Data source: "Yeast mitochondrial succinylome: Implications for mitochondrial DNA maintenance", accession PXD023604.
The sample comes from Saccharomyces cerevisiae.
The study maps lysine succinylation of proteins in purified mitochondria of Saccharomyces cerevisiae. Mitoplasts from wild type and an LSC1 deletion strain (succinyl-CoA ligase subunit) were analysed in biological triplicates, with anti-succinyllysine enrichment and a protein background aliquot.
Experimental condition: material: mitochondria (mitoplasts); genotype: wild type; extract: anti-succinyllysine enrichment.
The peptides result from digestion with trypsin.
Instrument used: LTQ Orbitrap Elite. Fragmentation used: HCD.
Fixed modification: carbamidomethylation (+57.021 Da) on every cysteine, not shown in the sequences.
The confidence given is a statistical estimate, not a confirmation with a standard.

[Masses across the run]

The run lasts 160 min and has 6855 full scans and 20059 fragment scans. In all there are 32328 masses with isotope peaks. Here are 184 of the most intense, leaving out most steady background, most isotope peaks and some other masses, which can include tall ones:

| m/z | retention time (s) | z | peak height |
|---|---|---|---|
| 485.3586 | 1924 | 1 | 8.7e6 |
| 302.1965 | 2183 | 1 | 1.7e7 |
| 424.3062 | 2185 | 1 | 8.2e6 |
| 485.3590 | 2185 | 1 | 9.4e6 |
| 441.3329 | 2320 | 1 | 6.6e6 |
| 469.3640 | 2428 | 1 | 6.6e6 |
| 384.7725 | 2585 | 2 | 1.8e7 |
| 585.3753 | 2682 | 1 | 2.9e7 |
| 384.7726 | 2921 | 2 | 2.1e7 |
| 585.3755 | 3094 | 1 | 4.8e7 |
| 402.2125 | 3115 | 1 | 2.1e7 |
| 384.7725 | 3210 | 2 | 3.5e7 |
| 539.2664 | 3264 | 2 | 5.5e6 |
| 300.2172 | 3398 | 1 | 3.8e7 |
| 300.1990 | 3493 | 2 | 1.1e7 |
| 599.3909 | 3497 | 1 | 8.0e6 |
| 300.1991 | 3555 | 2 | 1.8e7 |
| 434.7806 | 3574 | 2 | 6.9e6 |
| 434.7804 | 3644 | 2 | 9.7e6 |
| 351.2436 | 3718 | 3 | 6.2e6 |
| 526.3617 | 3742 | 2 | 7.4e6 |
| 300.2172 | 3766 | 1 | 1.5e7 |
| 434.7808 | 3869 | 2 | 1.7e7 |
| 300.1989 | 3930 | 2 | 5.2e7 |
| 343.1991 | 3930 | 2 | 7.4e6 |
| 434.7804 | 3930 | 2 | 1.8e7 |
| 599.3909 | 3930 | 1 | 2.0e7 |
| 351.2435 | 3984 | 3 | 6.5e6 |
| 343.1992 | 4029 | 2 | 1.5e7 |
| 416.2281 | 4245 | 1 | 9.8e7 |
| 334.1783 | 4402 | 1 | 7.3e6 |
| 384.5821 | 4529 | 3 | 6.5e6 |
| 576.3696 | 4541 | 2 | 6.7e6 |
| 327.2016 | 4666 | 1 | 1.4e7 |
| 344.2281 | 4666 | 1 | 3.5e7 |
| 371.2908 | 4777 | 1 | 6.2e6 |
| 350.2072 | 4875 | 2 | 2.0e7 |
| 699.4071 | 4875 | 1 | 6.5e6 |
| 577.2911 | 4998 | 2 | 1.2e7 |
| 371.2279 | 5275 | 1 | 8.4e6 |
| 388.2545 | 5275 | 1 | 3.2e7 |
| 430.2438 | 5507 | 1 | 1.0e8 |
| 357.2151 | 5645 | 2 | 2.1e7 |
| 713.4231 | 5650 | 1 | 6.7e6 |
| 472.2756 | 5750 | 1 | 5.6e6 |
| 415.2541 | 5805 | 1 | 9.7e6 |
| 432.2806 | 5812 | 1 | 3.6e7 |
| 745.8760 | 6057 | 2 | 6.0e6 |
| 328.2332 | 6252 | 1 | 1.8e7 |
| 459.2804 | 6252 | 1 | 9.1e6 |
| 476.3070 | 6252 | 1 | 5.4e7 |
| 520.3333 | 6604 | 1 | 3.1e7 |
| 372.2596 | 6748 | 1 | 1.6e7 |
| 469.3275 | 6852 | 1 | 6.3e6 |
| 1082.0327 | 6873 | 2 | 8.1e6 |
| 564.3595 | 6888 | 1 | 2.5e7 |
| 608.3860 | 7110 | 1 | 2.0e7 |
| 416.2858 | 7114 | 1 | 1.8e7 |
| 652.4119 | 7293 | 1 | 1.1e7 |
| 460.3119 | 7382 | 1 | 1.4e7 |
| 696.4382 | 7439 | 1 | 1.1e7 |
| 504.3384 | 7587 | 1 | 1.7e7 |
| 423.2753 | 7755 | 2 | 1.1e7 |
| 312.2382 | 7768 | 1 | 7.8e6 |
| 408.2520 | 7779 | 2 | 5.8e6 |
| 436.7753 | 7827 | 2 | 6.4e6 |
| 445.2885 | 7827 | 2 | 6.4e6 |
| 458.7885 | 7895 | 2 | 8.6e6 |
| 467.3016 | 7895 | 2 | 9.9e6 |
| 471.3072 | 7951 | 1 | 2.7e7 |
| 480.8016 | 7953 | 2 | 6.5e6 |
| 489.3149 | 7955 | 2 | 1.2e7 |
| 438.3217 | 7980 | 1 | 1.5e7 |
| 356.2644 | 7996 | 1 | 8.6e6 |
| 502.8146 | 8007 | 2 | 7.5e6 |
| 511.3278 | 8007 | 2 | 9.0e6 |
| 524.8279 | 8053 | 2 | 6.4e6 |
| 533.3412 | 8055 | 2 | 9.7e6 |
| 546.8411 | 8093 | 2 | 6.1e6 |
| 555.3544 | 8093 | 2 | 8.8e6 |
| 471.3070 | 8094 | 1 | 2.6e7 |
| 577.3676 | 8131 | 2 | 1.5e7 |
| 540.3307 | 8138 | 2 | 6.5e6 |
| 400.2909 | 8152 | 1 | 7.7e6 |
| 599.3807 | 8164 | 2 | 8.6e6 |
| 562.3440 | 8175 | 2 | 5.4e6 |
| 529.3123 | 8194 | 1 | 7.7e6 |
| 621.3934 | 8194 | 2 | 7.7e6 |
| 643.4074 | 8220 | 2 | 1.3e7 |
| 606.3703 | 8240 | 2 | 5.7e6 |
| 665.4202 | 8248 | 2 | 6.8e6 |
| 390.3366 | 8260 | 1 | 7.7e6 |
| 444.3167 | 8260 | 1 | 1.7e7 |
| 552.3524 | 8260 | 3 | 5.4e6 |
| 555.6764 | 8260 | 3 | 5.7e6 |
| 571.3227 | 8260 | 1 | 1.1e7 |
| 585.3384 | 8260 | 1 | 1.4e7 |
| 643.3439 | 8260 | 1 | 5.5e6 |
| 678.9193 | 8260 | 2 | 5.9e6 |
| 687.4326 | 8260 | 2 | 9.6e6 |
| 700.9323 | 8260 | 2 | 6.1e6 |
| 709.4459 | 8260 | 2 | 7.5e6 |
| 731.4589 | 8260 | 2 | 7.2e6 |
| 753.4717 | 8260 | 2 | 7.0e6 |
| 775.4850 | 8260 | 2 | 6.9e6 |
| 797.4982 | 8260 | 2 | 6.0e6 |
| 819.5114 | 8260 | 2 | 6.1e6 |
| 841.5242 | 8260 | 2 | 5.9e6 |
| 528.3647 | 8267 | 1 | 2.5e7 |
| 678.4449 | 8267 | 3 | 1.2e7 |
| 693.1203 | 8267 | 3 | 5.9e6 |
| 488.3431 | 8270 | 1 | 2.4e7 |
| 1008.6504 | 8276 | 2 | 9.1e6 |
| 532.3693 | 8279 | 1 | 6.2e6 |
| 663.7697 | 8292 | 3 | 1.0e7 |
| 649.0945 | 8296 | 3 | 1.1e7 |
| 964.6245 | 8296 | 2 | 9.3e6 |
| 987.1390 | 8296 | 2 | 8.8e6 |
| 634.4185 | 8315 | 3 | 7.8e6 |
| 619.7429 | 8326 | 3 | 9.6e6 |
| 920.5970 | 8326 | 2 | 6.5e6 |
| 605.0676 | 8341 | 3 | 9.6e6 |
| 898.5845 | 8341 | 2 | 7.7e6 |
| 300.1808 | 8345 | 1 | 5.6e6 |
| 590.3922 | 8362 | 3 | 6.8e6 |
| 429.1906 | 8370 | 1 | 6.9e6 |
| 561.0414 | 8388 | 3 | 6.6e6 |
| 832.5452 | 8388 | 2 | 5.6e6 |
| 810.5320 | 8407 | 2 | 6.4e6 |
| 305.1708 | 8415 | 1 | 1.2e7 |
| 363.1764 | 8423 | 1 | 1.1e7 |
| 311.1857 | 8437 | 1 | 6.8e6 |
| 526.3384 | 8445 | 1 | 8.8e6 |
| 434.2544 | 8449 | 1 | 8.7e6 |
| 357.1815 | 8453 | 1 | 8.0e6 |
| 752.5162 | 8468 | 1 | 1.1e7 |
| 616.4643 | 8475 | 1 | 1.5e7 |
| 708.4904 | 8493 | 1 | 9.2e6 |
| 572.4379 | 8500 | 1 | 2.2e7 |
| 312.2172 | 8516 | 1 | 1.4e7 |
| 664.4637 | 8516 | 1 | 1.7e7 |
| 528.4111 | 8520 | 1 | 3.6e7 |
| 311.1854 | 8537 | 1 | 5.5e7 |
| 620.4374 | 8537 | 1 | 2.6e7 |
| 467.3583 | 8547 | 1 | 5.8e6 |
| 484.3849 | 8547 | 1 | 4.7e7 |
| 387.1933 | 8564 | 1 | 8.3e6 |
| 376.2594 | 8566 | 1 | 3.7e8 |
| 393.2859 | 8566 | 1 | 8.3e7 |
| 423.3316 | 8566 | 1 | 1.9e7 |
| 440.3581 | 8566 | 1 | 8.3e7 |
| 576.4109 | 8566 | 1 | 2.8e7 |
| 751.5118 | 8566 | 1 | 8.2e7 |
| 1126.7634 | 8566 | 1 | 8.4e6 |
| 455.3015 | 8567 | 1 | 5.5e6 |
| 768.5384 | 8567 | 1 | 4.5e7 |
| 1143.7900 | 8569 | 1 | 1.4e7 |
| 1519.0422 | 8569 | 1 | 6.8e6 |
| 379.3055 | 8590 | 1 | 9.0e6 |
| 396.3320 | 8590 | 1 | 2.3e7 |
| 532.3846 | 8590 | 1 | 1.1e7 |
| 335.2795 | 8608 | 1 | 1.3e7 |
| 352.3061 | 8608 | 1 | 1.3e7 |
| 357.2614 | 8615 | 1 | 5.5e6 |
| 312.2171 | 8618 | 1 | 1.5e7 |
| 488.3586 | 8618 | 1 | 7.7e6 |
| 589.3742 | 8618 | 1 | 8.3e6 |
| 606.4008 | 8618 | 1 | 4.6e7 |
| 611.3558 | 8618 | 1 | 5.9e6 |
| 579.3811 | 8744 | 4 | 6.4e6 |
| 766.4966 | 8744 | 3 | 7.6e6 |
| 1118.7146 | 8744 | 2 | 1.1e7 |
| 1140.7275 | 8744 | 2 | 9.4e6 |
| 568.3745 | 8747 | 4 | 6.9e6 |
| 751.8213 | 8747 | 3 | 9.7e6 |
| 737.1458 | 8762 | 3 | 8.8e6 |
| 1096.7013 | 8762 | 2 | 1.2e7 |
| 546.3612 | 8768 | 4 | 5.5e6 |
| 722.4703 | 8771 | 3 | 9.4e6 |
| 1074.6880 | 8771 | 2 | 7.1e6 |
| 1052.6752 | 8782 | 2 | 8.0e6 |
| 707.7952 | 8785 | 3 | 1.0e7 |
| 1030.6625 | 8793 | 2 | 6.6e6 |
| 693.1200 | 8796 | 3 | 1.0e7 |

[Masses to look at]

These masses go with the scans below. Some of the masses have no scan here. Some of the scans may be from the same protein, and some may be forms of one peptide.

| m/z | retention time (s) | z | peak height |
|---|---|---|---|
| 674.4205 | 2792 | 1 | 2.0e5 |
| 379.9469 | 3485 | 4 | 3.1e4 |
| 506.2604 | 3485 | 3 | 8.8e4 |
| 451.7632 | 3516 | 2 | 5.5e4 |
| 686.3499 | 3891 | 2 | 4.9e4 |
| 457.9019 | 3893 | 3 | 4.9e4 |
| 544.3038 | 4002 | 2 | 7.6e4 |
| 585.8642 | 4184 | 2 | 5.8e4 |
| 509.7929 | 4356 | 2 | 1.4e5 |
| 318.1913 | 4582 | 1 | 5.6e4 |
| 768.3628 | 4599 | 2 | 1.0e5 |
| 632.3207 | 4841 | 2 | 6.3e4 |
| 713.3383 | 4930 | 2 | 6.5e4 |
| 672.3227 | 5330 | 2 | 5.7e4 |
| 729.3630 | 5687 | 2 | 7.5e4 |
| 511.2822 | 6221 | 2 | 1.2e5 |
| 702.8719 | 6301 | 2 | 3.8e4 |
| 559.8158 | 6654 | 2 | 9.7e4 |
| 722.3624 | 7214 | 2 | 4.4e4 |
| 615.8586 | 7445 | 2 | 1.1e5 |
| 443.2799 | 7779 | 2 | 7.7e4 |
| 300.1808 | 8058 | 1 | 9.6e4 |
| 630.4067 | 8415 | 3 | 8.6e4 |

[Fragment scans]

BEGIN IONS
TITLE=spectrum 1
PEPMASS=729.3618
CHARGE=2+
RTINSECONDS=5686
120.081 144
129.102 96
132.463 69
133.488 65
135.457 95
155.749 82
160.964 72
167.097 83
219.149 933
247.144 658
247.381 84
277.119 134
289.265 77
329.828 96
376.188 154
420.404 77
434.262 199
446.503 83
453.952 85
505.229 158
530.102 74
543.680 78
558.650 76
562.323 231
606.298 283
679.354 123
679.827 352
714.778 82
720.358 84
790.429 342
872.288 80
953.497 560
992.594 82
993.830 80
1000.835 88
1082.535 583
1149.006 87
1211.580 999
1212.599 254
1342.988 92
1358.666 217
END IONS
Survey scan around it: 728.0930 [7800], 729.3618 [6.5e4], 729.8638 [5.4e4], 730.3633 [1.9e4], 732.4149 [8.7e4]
Proposed peptide: VFEEYK[Succinyl]QSSLK
Chance of being right: 0.99
Protein: Ribosome-recycling factor, mitochondrial (RRF1, P38771)
Fragment ions:
y4 434.262
y5 562.323
y6 790.429
y7 953.497
y8 1082.535
y9 1211.580
y9^2+ 606.298
y10 1358.666
y10^2+ 679.827
b2 247.144
b3 376.188
b4 505.229
y1-18 129.102
a2 219.149
precursor-18^2+ 720.358
int(FE) 277.119
F immonium 120.081

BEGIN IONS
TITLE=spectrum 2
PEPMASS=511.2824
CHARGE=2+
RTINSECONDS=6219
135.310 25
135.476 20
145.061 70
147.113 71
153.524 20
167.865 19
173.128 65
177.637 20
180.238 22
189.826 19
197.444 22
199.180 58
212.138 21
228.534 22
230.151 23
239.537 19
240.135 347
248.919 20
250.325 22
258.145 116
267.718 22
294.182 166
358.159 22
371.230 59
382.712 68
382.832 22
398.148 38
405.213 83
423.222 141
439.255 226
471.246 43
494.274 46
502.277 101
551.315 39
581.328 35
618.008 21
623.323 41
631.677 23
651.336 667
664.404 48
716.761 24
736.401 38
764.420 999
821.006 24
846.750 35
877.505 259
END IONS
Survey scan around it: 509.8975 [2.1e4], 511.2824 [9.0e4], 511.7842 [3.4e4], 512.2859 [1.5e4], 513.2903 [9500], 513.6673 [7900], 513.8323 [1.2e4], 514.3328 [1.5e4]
Proposed peptide: GSILK[Succinyl]EFK
Chance of being right: 0.99
Protein: Ribosome-recycling factor, mitochondrial (RRF1, P38771)
Fragment ions:
y1 147.113
y2 294.182
y3 423.222
y4 651.336
y5 764.420
y5^2+ 382.712
y6 877.505
y6^2+ 439.255
b2 145.061
b3 258.145
b4 371.230
y3-18 405.213
b3-18 240.135
b5-18 581.328
a3 230.151
precursor-18^2+ 502.277
int(K[Succinyl]E) 358.159
int(LK[Succinyl]E) 471.246

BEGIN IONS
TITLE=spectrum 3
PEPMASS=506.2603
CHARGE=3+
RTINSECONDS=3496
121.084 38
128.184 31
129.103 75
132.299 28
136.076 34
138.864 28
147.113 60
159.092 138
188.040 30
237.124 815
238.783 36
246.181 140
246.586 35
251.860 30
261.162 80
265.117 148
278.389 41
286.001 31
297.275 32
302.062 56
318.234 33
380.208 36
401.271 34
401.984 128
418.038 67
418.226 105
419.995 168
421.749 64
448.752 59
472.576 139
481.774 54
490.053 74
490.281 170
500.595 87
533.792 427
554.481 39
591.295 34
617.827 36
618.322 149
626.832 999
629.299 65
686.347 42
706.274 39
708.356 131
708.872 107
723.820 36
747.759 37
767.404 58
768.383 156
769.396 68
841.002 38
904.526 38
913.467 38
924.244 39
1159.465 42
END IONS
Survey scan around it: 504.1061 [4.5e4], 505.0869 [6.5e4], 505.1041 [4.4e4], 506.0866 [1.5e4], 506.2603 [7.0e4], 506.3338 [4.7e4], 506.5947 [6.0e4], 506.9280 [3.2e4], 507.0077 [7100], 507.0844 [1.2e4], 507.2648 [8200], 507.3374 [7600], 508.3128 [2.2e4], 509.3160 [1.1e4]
Proposed peptide: TYWSHSGRPGQLK
Chance of being right: 0.99
Protein: Large ribosomal subunit protein uL13m (MRPL23, Q12487)
Fragment ions:
y1 147.113
y8^2+ 421.749
y9^2+ 490.281
y10^2+ 533.792
y11^2+ 626.832
y11^3+ 418.226
y12^2+ 708.356
y12^3+ 472.576
b2 265.117
b11^2+ 629.299
y1-18 129.103
y11-18^2+ 617.827
y11-17^2+ 618.322
a2 237.124
Y immonium 136.076
W immonium 159.092

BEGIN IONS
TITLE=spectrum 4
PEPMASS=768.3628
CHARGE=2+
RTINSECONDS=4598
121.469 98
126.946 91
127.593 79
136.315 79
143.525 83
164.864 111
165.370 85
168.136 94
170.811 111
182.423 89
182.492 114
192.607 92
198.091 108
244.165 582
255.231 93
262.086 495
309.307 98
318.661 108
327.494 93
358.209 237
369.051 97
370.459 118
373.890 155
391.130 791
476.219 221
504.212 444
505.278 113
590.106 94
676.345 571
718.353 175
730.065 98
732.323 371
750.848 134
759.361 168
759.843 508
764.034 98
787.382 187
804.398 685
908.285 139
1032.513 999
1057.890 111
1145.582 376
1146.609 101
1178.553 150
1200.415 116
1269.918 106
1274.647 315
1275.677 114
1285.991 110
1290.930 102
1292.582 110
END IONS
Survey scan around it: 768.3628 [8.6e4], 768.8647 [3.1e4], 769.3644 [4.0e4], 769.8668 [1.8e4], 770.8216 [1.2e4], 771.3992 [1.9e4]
Proposed peptide: M[Oxidation]NEIK[Succinyl]QGNFNPK
Chance of being right: 0.99
Protein: Ribosome-recycling factor, mitochondrial (RRF1, P38771)
Fragment ions:
y2 244.165
y3 358.209
y4 505.278
y6 676.345
y7 804.398
y8 1032.513
y9 1145.582
y10 1274.647
b2 262.086
b3 391.130
b4 504.212
b5 732.323
y7-17 787.382
a4 476.219
precursor-18^2+ 759.361
precursor-17^2+ 759.843

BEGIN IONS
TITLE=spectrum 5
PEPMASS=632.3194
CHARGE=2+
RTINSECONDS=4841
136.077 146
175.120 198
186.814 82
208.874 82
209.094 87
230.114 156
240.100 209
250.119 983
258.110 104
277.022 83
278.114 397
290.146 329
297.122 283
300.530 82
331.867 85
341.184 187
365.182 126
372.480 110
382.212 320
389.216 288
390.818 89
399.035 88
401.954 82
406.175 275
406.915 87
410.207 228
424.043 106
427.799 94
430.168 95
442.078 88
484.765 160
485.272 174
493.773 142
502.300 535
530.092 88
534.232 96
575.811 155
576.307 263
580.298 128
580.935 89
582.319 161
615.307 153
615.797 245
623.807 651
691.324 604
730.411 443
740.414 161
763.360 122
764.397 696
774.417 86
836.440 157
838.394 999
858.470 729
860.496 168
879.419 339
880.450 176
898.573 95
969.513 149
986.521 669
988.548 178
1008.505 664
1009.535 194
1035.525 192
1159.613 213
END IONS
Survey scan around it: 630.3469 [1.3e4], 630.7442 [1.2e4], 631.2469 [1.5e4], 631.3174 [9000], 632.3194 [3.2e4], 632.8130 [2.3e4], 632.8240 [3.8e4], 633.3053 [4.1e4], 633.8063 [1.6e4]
Proposed peptide: NYQQK[Succinyl]LVDR
Chance of being right: 0.99
Protein: Protein CBP3, mitochondrial (CBP3, P21560)
Fragment ions:
y1 175.120
y2 290.146
y3 389.216
y4 502.300
y5 730.411
y6 858.470
y7 986.521
y7^2+ 493.773
b2 278.114
b3 406.175
b4 534.232
y4-17 485.272
y7-18^2+ 484.765
a2 250.119
precursor-17^2+ 623.807
Y immonium 136.077

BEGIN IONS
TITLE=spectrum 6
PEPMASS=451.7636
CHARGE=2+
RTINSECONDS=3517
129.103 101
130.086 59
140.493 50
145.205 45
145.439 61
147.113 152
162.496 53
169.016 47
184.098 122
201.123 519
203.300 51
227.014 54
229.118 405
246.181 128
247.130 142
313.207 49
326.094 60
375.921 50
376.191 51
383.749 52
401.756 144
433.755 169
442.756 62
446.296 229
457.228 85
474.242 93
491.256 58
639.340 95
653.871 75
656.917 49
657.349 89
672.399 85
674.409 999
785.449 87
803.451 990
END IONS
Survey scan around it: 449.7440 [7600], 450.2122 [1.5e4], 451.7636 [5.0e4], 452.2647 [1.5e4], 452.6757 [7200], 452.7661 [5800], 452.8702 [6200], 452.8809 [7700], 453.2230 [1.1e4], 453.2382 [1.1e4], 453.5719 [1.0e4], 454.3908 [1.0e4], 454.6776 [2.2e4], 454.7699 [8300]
Proposed peptide: VEK[Succinyl]SIVK
Chance of being right: 0.99
Protein: Ribosome-recycling factor, mitochondrial (RRF1, P38771)
Fragment ions:
y1 147.113
y2 246.181
y4 446.296
y5 674.409
y6 803.451
b2 229.118
b3 457.228
b5 657.349
y1-18 129.103
y1-17 130.086
y6-18 785.449
b5-18 639.340
a2 201.123
precursor-18^2+ 442.756

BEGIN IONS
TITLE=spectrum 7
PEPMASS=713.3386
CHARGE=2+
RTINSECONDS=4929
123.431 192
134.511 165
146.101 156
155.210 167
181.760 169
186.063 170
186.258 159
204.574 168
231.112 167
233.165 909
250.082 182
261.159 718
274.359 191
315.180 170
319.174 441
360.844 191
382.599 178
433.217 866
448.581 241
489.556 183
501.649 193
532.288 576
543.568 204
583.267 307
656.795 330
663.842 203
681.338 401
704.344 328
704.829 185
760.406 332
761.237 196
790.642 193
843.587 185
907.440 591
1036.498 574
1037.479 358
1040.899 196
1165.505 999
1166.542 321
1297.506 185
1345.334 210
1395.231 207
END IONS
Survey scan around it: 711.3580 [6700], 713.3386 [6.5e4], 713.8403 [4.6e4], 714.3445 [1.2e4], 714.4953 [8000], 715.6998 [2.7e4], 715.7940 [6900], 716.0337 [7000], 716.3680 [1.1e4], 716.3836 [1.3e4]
Proposed peptide: LFEEM[Oxidation]K[Succinyl]VNSGR
Chance of being right: 0.99
Protein: Protein CBP3, mitochondrial (CBP3, P21560)
Fragment ions:
y3 319.174
y4 433.217
y5 532.288
y6 760.406
y7 907.440
y9 1165.505
y9^2+ 583.267
y10^2+ 656.795
b2 261.159
a2 233.165
precursor-64^2+ 681.338
precursor-18^2+ 704.344
precursor-17^2+ 704.829

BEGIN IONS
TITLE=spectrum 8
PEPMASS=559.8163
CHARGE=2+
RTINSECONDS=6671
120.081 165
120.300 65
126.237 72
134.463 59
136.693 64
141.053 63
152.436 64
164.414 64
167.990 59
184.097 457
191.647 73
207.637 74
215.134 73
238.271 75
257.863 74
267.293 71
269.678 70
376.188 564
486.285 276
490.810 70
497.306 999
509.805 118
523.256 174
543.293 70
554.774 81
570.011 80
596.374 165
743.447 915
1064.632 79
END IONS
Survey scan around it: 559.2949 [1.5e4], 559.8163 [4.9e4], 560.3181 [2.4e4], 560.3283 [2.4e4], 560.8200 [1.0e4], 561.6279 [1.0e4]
Proposed peptide: FK[Succinyl]FVPPGVK
Chance of being right: 0.99
Protein: Protein CBP3, mitochondrial (CBP3, P21560)
Fragment ions:
y5 497.306
y6 596.374
y7 743.447
y8^2+ 486.285
b2 376.188
b3 523.256
F immonium 120.081

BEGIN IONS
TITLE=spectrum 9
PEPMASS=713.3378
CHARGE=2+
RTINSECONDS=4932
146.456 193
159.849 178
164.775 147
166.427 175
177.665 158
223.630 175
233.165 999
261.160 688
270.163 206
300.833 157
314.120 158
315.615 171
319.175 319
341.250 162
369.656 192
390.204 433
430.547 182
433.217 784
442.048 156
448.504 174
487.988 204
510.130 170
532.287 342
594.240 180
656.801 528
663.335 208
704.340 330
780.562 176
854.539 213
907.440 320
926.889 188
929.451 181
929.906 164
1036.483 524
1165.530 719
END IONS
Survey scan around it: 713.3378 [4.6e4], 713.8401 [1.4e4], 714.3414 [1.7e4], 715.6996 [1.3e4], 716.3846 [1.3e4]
The same precursor as scan 7 and at about the same time. The peaks in common include that scan's b2, y3, y4, y5, y7, y9 and y10^2+.
Proposed peptide: LFEEM[Oxidation]K[Succinyl]VNSGR
Chance of being right: 0.99
Protein: Protein CBP3, mitochondrial (CBP3, P21560)
Fragment ions:
y3 319.175
y4 433.217
y5 532.287
y7 907.440
y8 1036.483
y9 1165.530
y10^2+ 656.801
b2 261.160
b3 390.204
a2 233.165
precursor-18^2+ 704.340

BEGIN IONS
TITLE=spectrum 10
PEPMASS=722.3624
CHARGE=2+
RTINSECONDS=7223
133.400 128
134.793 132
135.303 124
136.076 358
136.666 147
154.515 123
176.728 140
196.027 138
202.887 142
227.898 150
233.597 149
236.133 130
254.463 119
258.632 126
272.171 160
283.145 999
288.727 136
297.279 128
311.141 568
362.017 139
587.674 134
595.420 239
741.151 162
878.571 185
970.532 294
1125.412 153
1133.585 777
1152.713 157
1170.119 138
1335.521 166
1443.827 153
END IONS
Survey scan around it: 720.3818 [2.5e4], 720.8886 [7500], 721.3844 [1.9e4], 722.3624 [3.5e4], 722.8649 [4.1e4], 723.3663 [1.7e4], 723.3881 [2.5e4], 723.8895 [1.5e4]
Proposed peptide: YFYEDLK[Succinyl]LPR
Chance of being right: 0.90
Protein: Protein CBP3, mitochondrial (CBP3, P21560)
Fragment ions:
y2 272.171
y7 970.532
y8 1133.585
b2 311.141
a2 283.145
Y immonium 136.076

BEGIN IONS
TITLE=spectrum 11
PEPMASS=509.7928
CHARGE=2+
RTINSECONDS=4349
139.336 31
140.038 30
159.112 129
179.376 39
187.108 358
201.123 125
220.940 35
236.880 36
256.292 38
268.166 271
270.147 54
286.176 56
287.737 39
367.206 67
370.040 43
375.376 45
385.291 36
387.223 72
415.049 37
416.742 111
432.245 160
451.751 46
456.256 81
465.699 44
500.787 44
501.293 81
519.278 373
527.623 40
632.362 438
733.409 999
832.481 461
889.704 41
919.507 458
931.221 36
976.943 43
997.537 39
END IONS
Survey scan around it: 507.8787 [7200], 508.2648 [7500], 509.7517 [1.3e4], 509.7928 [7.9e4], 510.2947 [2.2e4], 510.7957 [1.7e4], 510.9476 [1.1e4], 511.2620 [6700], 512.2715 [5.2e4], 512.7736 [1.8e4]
Proposed peptide: unassigned

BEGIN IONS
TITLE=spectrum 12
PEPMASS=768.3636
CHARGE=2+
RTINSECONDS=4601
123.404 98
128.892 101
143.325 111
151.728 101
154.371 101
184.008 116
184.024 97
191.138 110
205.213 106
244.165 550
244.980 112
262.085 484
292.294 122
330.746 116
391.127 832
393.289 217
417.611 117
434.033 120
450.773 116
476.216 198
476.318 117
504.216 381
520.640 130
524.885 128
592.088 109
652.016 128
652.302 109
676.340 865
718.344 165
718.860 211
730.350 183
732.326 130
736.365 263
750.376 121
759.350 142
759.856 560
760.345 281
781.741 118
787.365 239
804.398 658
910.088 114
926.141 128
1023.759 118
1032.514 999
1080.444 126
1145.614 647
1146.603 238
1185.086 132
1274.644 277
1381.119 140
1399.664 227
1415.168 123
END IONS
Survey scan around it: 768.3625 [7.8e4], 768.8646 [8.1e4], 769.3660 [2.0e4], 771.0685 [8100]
The same precursor as scan 4 and at about the same time. Recurring here: that scan's b3, b4, b5, y2, y6, y7, y8 and y10.
Proposed peptide: M[Oxidation]NEIK[Succinyl]QGNFNPK
Chance of being right: 0.99
Protein: Ribosome-recycling factor, mitochondrial (RRF1, P38771)
Fragment ions:
y2 244.165
y6 676.340
y7 804.398
y8 1032.514
y9 1145.614
y10 1274.644
b2 262.085
b3 391.127
b4 504.216
b5 732.326
y7-17 787.365
a4 476.216
precursor-64^2+ 736.365
precursor-18^2+ 759.350
precursor-17^2+ 759.856

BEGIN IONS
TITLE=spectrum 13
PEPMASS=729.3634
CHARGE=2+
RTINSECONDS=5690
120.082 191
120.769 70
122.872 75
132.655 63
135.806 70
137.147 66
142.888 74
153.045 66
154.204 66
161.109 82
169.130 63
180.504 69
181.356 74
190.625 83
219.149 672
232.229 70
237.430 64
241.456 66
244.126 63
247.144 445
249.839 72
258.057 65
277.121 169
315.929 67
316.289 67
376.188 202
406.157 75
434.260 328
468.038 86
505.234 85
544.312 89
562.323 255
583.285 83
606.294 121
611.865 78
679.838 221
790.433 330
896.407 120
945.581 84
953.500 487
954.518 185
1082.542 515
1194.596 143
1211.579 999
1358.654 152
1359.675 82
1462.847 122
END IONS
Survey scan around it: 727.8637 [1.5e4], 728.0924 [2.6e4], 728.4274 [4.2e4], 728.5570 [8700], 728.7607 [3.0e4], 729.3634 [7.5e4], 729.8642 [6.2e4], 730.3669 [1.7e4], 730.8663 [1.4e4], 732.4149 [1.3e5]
Same precursor as scan 1 and at about the same time. Recurring here: scan 1's y5, y6, y7, y8, y9, y9^2+, y10 and y10^2+.
Proposed peptide: VFEEYK[Succinyl]QSSLK
Chance of being right: 0.99
Protein: Ribosome-recycling factor, mitochondrial (RRF1, P38771)
Fragment ions:
y4 434.260
y5 562.323
y6 790.433
y7 953.500
y8 1082.542
y9 1211.579
y9^2+ 606.294
y10 1358.654
y10^2+ 679.838
b2 247.144
b3 376.188
b4 505.234
b6 896.407
y5-18 544.312
a2 219.149
int(FE) 277.121
F immonium 120.082

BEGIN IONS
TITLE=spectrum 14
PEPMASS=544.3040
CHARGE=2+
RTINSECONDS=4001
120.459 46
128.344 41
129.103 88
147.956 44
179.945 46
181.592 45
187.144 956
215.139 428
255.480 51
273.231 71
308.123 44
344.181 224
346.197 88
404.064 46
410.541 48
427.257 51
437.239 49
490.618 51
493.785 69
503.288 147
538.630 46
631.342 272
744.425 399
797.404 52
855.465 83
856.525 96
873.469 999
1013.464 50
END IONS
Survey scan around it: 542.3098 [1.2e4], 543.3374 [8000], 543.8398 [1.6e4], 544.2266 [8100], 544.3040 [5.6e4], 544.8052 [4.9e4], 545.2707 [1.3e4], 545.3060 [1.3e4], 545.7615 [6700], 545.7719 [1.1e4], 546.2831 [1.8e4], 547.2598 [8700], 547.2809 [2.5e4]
Proposed peptide: TLEIQK[Succinyl]QK
Chance of being right: 0.85
Other candidates: TLEIQKQK[Succinyl] [0.15]
The peaks do not settle the modification site.
Protein: Ribosome-recycling factor, mitochondrial (RRF1, P38771)
Fragment ions for the leading candidate:
y3 503.288
y4 631.342
y5 744.425
y6 873.469
y6^2+ 437.239
y7^2+ 493.785
b2 215.139
b3 344.181
y1-18 129.103
y6-18 855.465
a2 187.144

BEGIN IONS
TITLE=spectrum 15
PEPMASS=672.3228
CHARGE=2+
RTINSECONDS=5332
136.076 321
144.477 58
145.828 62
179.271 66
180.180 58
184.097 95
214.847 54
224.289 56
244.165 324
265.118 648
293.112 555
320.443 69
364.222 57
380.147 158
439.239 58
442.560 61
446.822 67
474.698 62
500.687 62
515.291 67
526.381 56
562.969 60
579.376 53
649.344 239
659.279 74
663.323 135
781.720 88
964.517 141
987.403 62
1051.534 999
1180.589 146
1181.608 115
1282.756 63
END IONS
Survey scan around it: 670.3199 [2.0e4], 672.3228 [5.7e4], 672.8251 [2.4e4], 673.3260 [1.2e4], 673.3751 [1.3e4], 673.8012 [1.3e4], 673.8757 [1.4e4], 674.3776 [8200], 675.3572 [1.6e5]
Proposed peptide: YESSK[Succinyl]YELPK
Chance of being right: 0.99
Protein: Protein CBP3, mitochondrial (CBP3, P21560)
Fragment ions:
y2 244.165
y5 649.344
y6^2+ 439.239
y7 964.517
y8 1051.534
y9 1180.589
b2 293.112
b3 380.147
b7 987.403
a2 265.118
precursor-18^2+ 663.323
Y immonium 136.076

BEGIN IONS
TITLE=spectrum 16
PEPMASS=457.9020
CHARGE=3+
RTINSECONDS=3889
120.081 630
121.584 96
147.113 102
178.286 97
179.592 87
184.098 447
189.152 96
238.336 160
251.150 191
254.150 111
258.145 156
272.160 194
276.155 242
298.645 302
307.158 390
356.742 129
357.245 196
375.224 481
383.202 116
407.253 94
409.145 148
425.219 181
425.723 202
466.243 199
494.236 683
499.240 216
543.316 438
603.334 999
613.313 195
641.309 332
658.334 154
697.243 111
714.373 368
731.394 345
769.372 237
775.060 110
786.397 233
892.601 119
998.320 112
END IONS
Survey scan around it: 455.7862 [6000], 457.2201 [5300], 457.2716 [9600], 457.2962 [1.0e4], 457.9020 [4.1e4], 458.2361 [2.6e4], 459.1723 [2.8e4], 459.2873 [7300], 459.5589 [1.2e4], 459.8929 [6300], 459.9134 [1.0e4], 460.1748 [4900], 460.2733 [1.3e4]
Proposed peptide: LHDQFQK[Succinyl]VEK
Chance of being right: 0.99
Protein: Ribosome-recycling factor, mitochondrial (RRF1, P38771)
Fragment ions:
y1 147.113
y2 276.155
y3 375.224
y4 603.334
y5 731.394
b2 251.150
b4 494.236
b5 641.309
b7^2+ 499.240
y2-18 258.145
y5-17 714.373
a4 466.243
a5 613.313
F immonium 120.081

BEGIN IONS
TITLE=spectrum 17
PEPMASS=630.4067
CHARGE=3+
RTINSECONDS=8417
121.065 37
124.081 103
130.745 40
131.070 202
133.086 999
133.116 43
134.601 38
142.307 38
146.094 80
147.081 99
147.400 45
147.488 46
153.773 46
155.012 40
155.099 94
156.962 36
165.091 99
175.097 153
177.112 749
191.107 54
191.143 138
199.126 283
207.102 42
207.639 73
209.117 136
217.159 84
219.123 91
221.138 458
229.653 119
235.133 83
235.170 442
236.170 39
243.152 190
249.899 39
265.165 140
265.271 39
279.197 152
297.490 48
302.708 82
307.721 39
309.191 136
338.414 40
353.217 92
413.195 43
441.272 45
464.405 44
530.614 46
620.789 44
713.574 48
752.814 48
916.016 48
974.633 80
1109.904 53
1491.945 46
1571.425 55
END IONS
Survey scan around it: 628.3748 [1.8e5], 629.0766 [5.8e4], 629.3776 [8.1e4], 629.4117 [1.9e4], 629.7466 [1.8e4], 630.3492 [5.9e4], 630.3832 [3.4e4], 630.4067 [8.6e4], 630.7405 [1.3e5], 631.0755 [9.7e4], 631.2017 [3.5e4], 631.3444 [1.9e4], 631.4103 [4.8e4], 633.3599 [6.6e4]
Proposed peptide: unidentified

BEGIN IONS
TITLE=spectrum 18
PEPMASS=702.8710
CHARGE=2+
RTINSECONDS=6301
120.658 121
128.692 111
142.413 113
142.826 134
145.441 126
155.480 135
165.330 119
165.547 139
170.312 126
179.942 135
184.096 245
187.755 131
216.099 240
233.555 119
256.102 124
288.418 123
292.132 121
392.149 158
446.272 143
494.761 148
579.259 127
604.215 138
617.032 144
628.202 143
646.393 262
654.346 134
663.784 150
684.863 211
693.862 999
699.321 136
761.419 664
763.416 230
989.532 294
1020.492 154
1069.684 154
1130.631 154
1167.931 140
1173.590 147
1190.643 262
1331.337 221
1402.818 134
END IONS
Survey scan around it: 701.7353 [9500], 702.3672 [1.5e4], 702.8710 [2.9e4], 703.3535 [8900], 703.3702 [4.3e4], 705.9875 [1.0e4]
Proposed peptide: QSSLK[Succinyl]DSLGTIR
Chance of being right: 0.90
Protein: Ribosome-recycling factor, mitochondrial (RRF1, P38771)
Fragment ions:
y4 446.272
y6 646.393
y7 761.419
y8 989.532
b2 216.099
precursor-18^2+ 693.862

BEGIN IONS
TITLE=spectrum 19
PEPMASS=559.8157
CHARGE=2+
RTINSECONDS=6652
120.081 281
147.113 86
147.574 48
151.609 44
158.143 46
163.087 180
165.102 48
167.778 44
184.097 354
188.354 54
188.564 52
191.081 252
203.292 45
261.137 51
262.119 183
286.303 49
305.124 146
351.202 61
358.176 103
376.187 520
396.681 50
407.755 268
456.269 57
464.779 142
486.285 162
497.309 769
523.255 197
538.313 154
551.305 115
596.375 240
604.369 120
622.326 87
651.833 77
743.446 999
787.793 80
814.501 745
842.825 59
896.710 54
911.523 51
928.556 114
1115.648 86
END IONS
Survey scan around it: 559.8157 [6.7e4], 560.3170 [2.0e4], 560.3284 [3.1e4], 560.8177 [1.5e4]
The same precursor as scan 8 and at about the same time. Recurring here: scan 8's b2, b3, y5, y6, y7 and y8^2+.
Proposed peptide: FK[Succinyl]FVPPGVK
Chance of being right: 0.99
Protein: Protein CBP3, mitochondrial (CBP3, P21560)
Fragment ions:
y1 147.113
y5 497.309
y6 596.375
y7 743.446
y8^2+ 486.285
b2 376.187
b3 523.255
b4 622.326
b2-18 358.176
precursor-17^2+ 551.305
int(VPPG) 351.202
F immonium 120.081

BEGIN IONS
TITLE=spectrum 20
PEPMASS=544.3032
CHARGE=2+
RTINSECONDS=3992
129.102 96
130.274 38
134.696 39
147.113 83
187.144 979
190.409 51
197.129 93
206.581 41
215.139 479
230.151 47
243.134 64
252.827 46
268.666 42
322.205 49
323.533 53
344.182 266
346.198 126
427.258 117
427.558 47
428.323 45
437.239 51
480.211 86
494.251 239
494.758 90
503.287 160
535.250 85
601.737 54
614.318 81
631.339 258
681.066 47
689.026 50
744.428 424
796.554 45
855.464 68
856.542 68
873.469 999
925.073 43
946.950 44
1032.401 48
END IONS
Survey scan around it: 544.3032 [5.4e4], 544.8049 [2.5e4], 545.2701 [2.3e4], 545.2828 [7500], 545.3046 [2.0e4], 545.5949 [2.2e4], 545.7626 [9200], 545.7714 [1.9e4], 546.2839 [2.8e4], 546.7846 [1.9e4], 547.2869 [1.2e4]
Same precursor as scan 14 and at about the same time. Shared peaks include that scan's b2, b3, y3, y4, y5, y6 and y6^2+.
Proposed peptide: TLEIQK[Succinyl]QK
Chance of being right: 0.98
Protein: Ribosome-recycling factor, mitochondrial (RRF1, P38771)
Fragment ions:
y1 147.113
y3 503.287
y4 631.339
y5 744.428
y6 873.469
y6^2+ 437.239
b2 215.139
b3 344.182
y1-18 129.102
y4-17 614.318
y6-18 855.464
b2-18 197.129
a2 187.144
int(LE) 243.134

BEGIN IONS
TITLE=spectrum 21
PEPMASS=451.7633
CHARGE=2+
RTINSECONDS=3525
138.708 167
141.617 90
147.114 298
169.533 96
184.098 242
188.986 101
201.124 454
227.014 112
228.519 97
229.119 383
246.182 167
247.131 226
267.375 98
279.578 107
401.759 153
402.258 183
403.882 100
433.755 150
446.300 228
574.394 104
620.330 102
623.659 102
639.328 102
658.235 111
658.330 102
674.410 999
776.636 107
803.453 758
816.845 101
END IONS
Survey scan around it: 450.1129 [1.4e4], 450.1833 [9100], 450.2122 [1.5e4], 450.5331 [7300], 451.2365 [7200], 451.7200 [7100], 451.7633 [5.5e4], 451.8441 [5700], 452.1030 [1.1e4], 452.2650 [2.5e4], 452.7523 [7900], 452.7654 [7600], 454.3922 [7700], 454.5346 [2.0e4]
The same precursor as scan 6 and at about the same time. Shared peaks include scan 6's b2, y1, y2, y4, y5 and y6.
Proposed peptide: VEK[Succinyl]SIVK
Chance of being right: 0.99
Protein: Ribosome-recycling factor, mitochondrial (RRF1, P38771)
Fragment ions:
y1 147.114
y2 246.182
y4 446.300
y5 674.410
y6 803.453
b2 229.119
a2 201.124

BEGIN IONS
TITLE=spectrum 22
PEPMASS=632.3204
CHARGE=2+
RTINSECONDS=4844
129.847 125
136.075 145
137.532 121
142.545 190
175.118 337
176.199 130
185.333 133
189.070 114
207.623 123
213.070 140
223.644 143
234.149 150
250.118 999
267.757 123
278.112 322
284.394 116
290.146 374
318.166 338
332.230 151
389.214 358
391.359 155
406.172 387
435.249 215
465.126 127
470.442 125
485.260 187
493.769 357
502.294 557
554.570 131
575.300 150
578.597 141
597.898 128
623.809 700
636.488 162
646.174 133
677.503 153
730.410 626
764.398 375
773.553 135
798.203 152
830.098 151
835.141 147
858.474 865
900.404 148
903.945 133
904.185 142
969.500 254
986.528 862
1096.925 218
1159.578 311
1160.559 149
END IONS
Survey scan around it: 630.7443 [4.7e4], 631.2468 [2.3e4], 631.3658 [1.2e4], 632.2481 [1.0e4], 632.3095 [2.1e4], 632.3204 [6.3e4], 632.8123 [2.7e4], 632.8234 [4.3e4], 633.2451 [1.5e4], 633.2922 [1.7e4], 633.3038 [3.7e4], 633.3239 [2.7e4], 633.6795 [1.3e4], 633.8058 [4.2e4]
Same precursor as scan 5 and at about the same time. Recurring here: that scan's y1, y2, y3, y4, y5, y6, y7 and y7^2+.
Proposed peptide: NYQQK[Succinyl]LVDR
Chance of being right: 0.99
Protein: Protein CBP3, mitochondrial (CBP3, P21560)
Fragment ions:
y1 175.118
y2 290.146
y3 389.214
y4 502.294
y5 730.410
y6 858.474
y7 986.528
y7^2+ 493.769
y8^2+ 575.300
b2 278.112
b3 406.172
y7-17 969.500
y7-17^2+ 485.260
a2 250.118
precursor-17^2+ 623.809
Y immonium 136.075

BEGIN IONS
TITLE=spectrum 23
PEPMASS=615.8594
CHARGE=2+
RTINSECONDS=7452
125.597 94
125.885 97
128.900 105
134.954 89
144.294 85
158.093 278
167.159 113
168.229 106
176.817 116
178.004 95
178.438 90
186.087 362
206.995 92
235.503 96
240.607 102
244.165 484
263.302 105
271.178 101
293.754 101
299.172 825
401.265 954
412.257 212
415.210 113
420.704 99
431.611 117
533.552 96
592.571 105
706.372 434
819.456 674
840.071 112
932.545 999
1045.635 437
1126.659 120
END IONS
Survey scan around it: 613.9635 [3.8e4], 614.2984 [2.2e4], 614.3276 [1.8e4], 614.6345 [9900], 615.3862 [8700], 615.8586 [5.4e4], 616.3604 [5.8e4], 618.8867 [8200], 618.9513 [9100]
Proposed peptide: NALLITVFDPK
Chance of being right: 0.99
Protein: Ribosome-recycling factor, mitochondrial (RRF1, P38771)
Fragment ions:
y2 244.165
y6 706.372
y7 819.456
y8 932.545
y9 1045.635
b2 186.087
b3 299.172
b4 412.257
a2 158.093
a3 271.178

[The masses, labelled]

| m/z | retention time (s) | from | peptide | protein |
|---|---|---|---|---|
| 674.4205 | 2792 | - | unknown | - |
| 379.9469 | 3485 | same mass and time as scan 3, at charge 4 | TYWSHSGRPGQLK | MRPL23 |
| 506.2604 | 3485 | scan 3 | TYWSHSGRPGQLK | MRPL23 |
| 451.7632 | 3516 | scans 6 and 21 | VEK[Succinyl]SIVK | RRF1 |
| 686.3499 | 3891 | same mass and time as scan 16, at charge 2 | LHDQFQK[Succinyl]VEK | RRF1 |
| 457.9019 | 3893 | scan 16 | LHDQFQK[Succinyl]VEK | RRF1 |
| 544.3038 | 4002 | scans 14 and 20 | TLEIQK[Succinyl]QK | RRF1 |
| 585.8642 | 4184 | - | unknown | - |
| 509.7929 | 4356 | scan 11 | unknown | - |
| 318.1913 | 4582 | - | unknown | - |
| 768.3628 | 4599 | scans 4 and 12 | M[Oxidation]NEIK[Succinyl]QGNFNPK | RRF1 |
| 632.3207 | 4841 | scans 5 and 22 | NYQQK[Succinyl]LVDR | CBP3 |
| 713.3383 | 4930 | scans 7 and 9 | LFEEM[Oxidation]K[Succinyl]VNSGR | CBP3 |
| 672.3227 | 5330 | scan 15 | YESSK[Succinyl]YELPK | CBP3 |
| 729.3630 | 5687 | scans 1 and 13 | VFEEYK[Succinyl]QSSLK | RRF1 |
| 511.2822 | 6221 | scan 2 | GSILK[Succinyl]EFK | RRF1 |
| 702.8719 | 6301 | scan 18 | QSSLK[Succinyl]DSLGTIR | RRF1 |
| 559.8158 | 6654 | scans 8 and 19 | FK[Succinyl]FVPPGVK | CBP3 |
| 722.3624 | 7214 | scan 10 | YFYEDLK[Succinyl]LPR | CBP3 |
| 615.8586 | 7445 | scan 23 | NALLITVFDPK | RRF1 |
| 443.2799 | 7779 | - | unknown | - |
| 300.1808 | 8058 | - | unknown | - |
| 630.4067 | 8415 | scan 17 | unknown | - |

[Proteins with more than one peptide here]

- Scans 1, 2, 4, 6, 12, 13, 14, 16, 18, 20, 21 and 23: 8 peptides of Ribosome-recycling factor, mitochondrial (RRF1, P38771). These scans cover residues 62-81, 106-116, 166-191 and 217-230 of its 230 residues.
- Scans 5, 7, 8, 9, 10, 15, 19 and 22: 5 peptides of Protein CBP3, mitochondrial (CBP3, P21560). These scans cover residues 81-90, 142-151, 181-189, 198-208 and 286-294 of its 335 residues.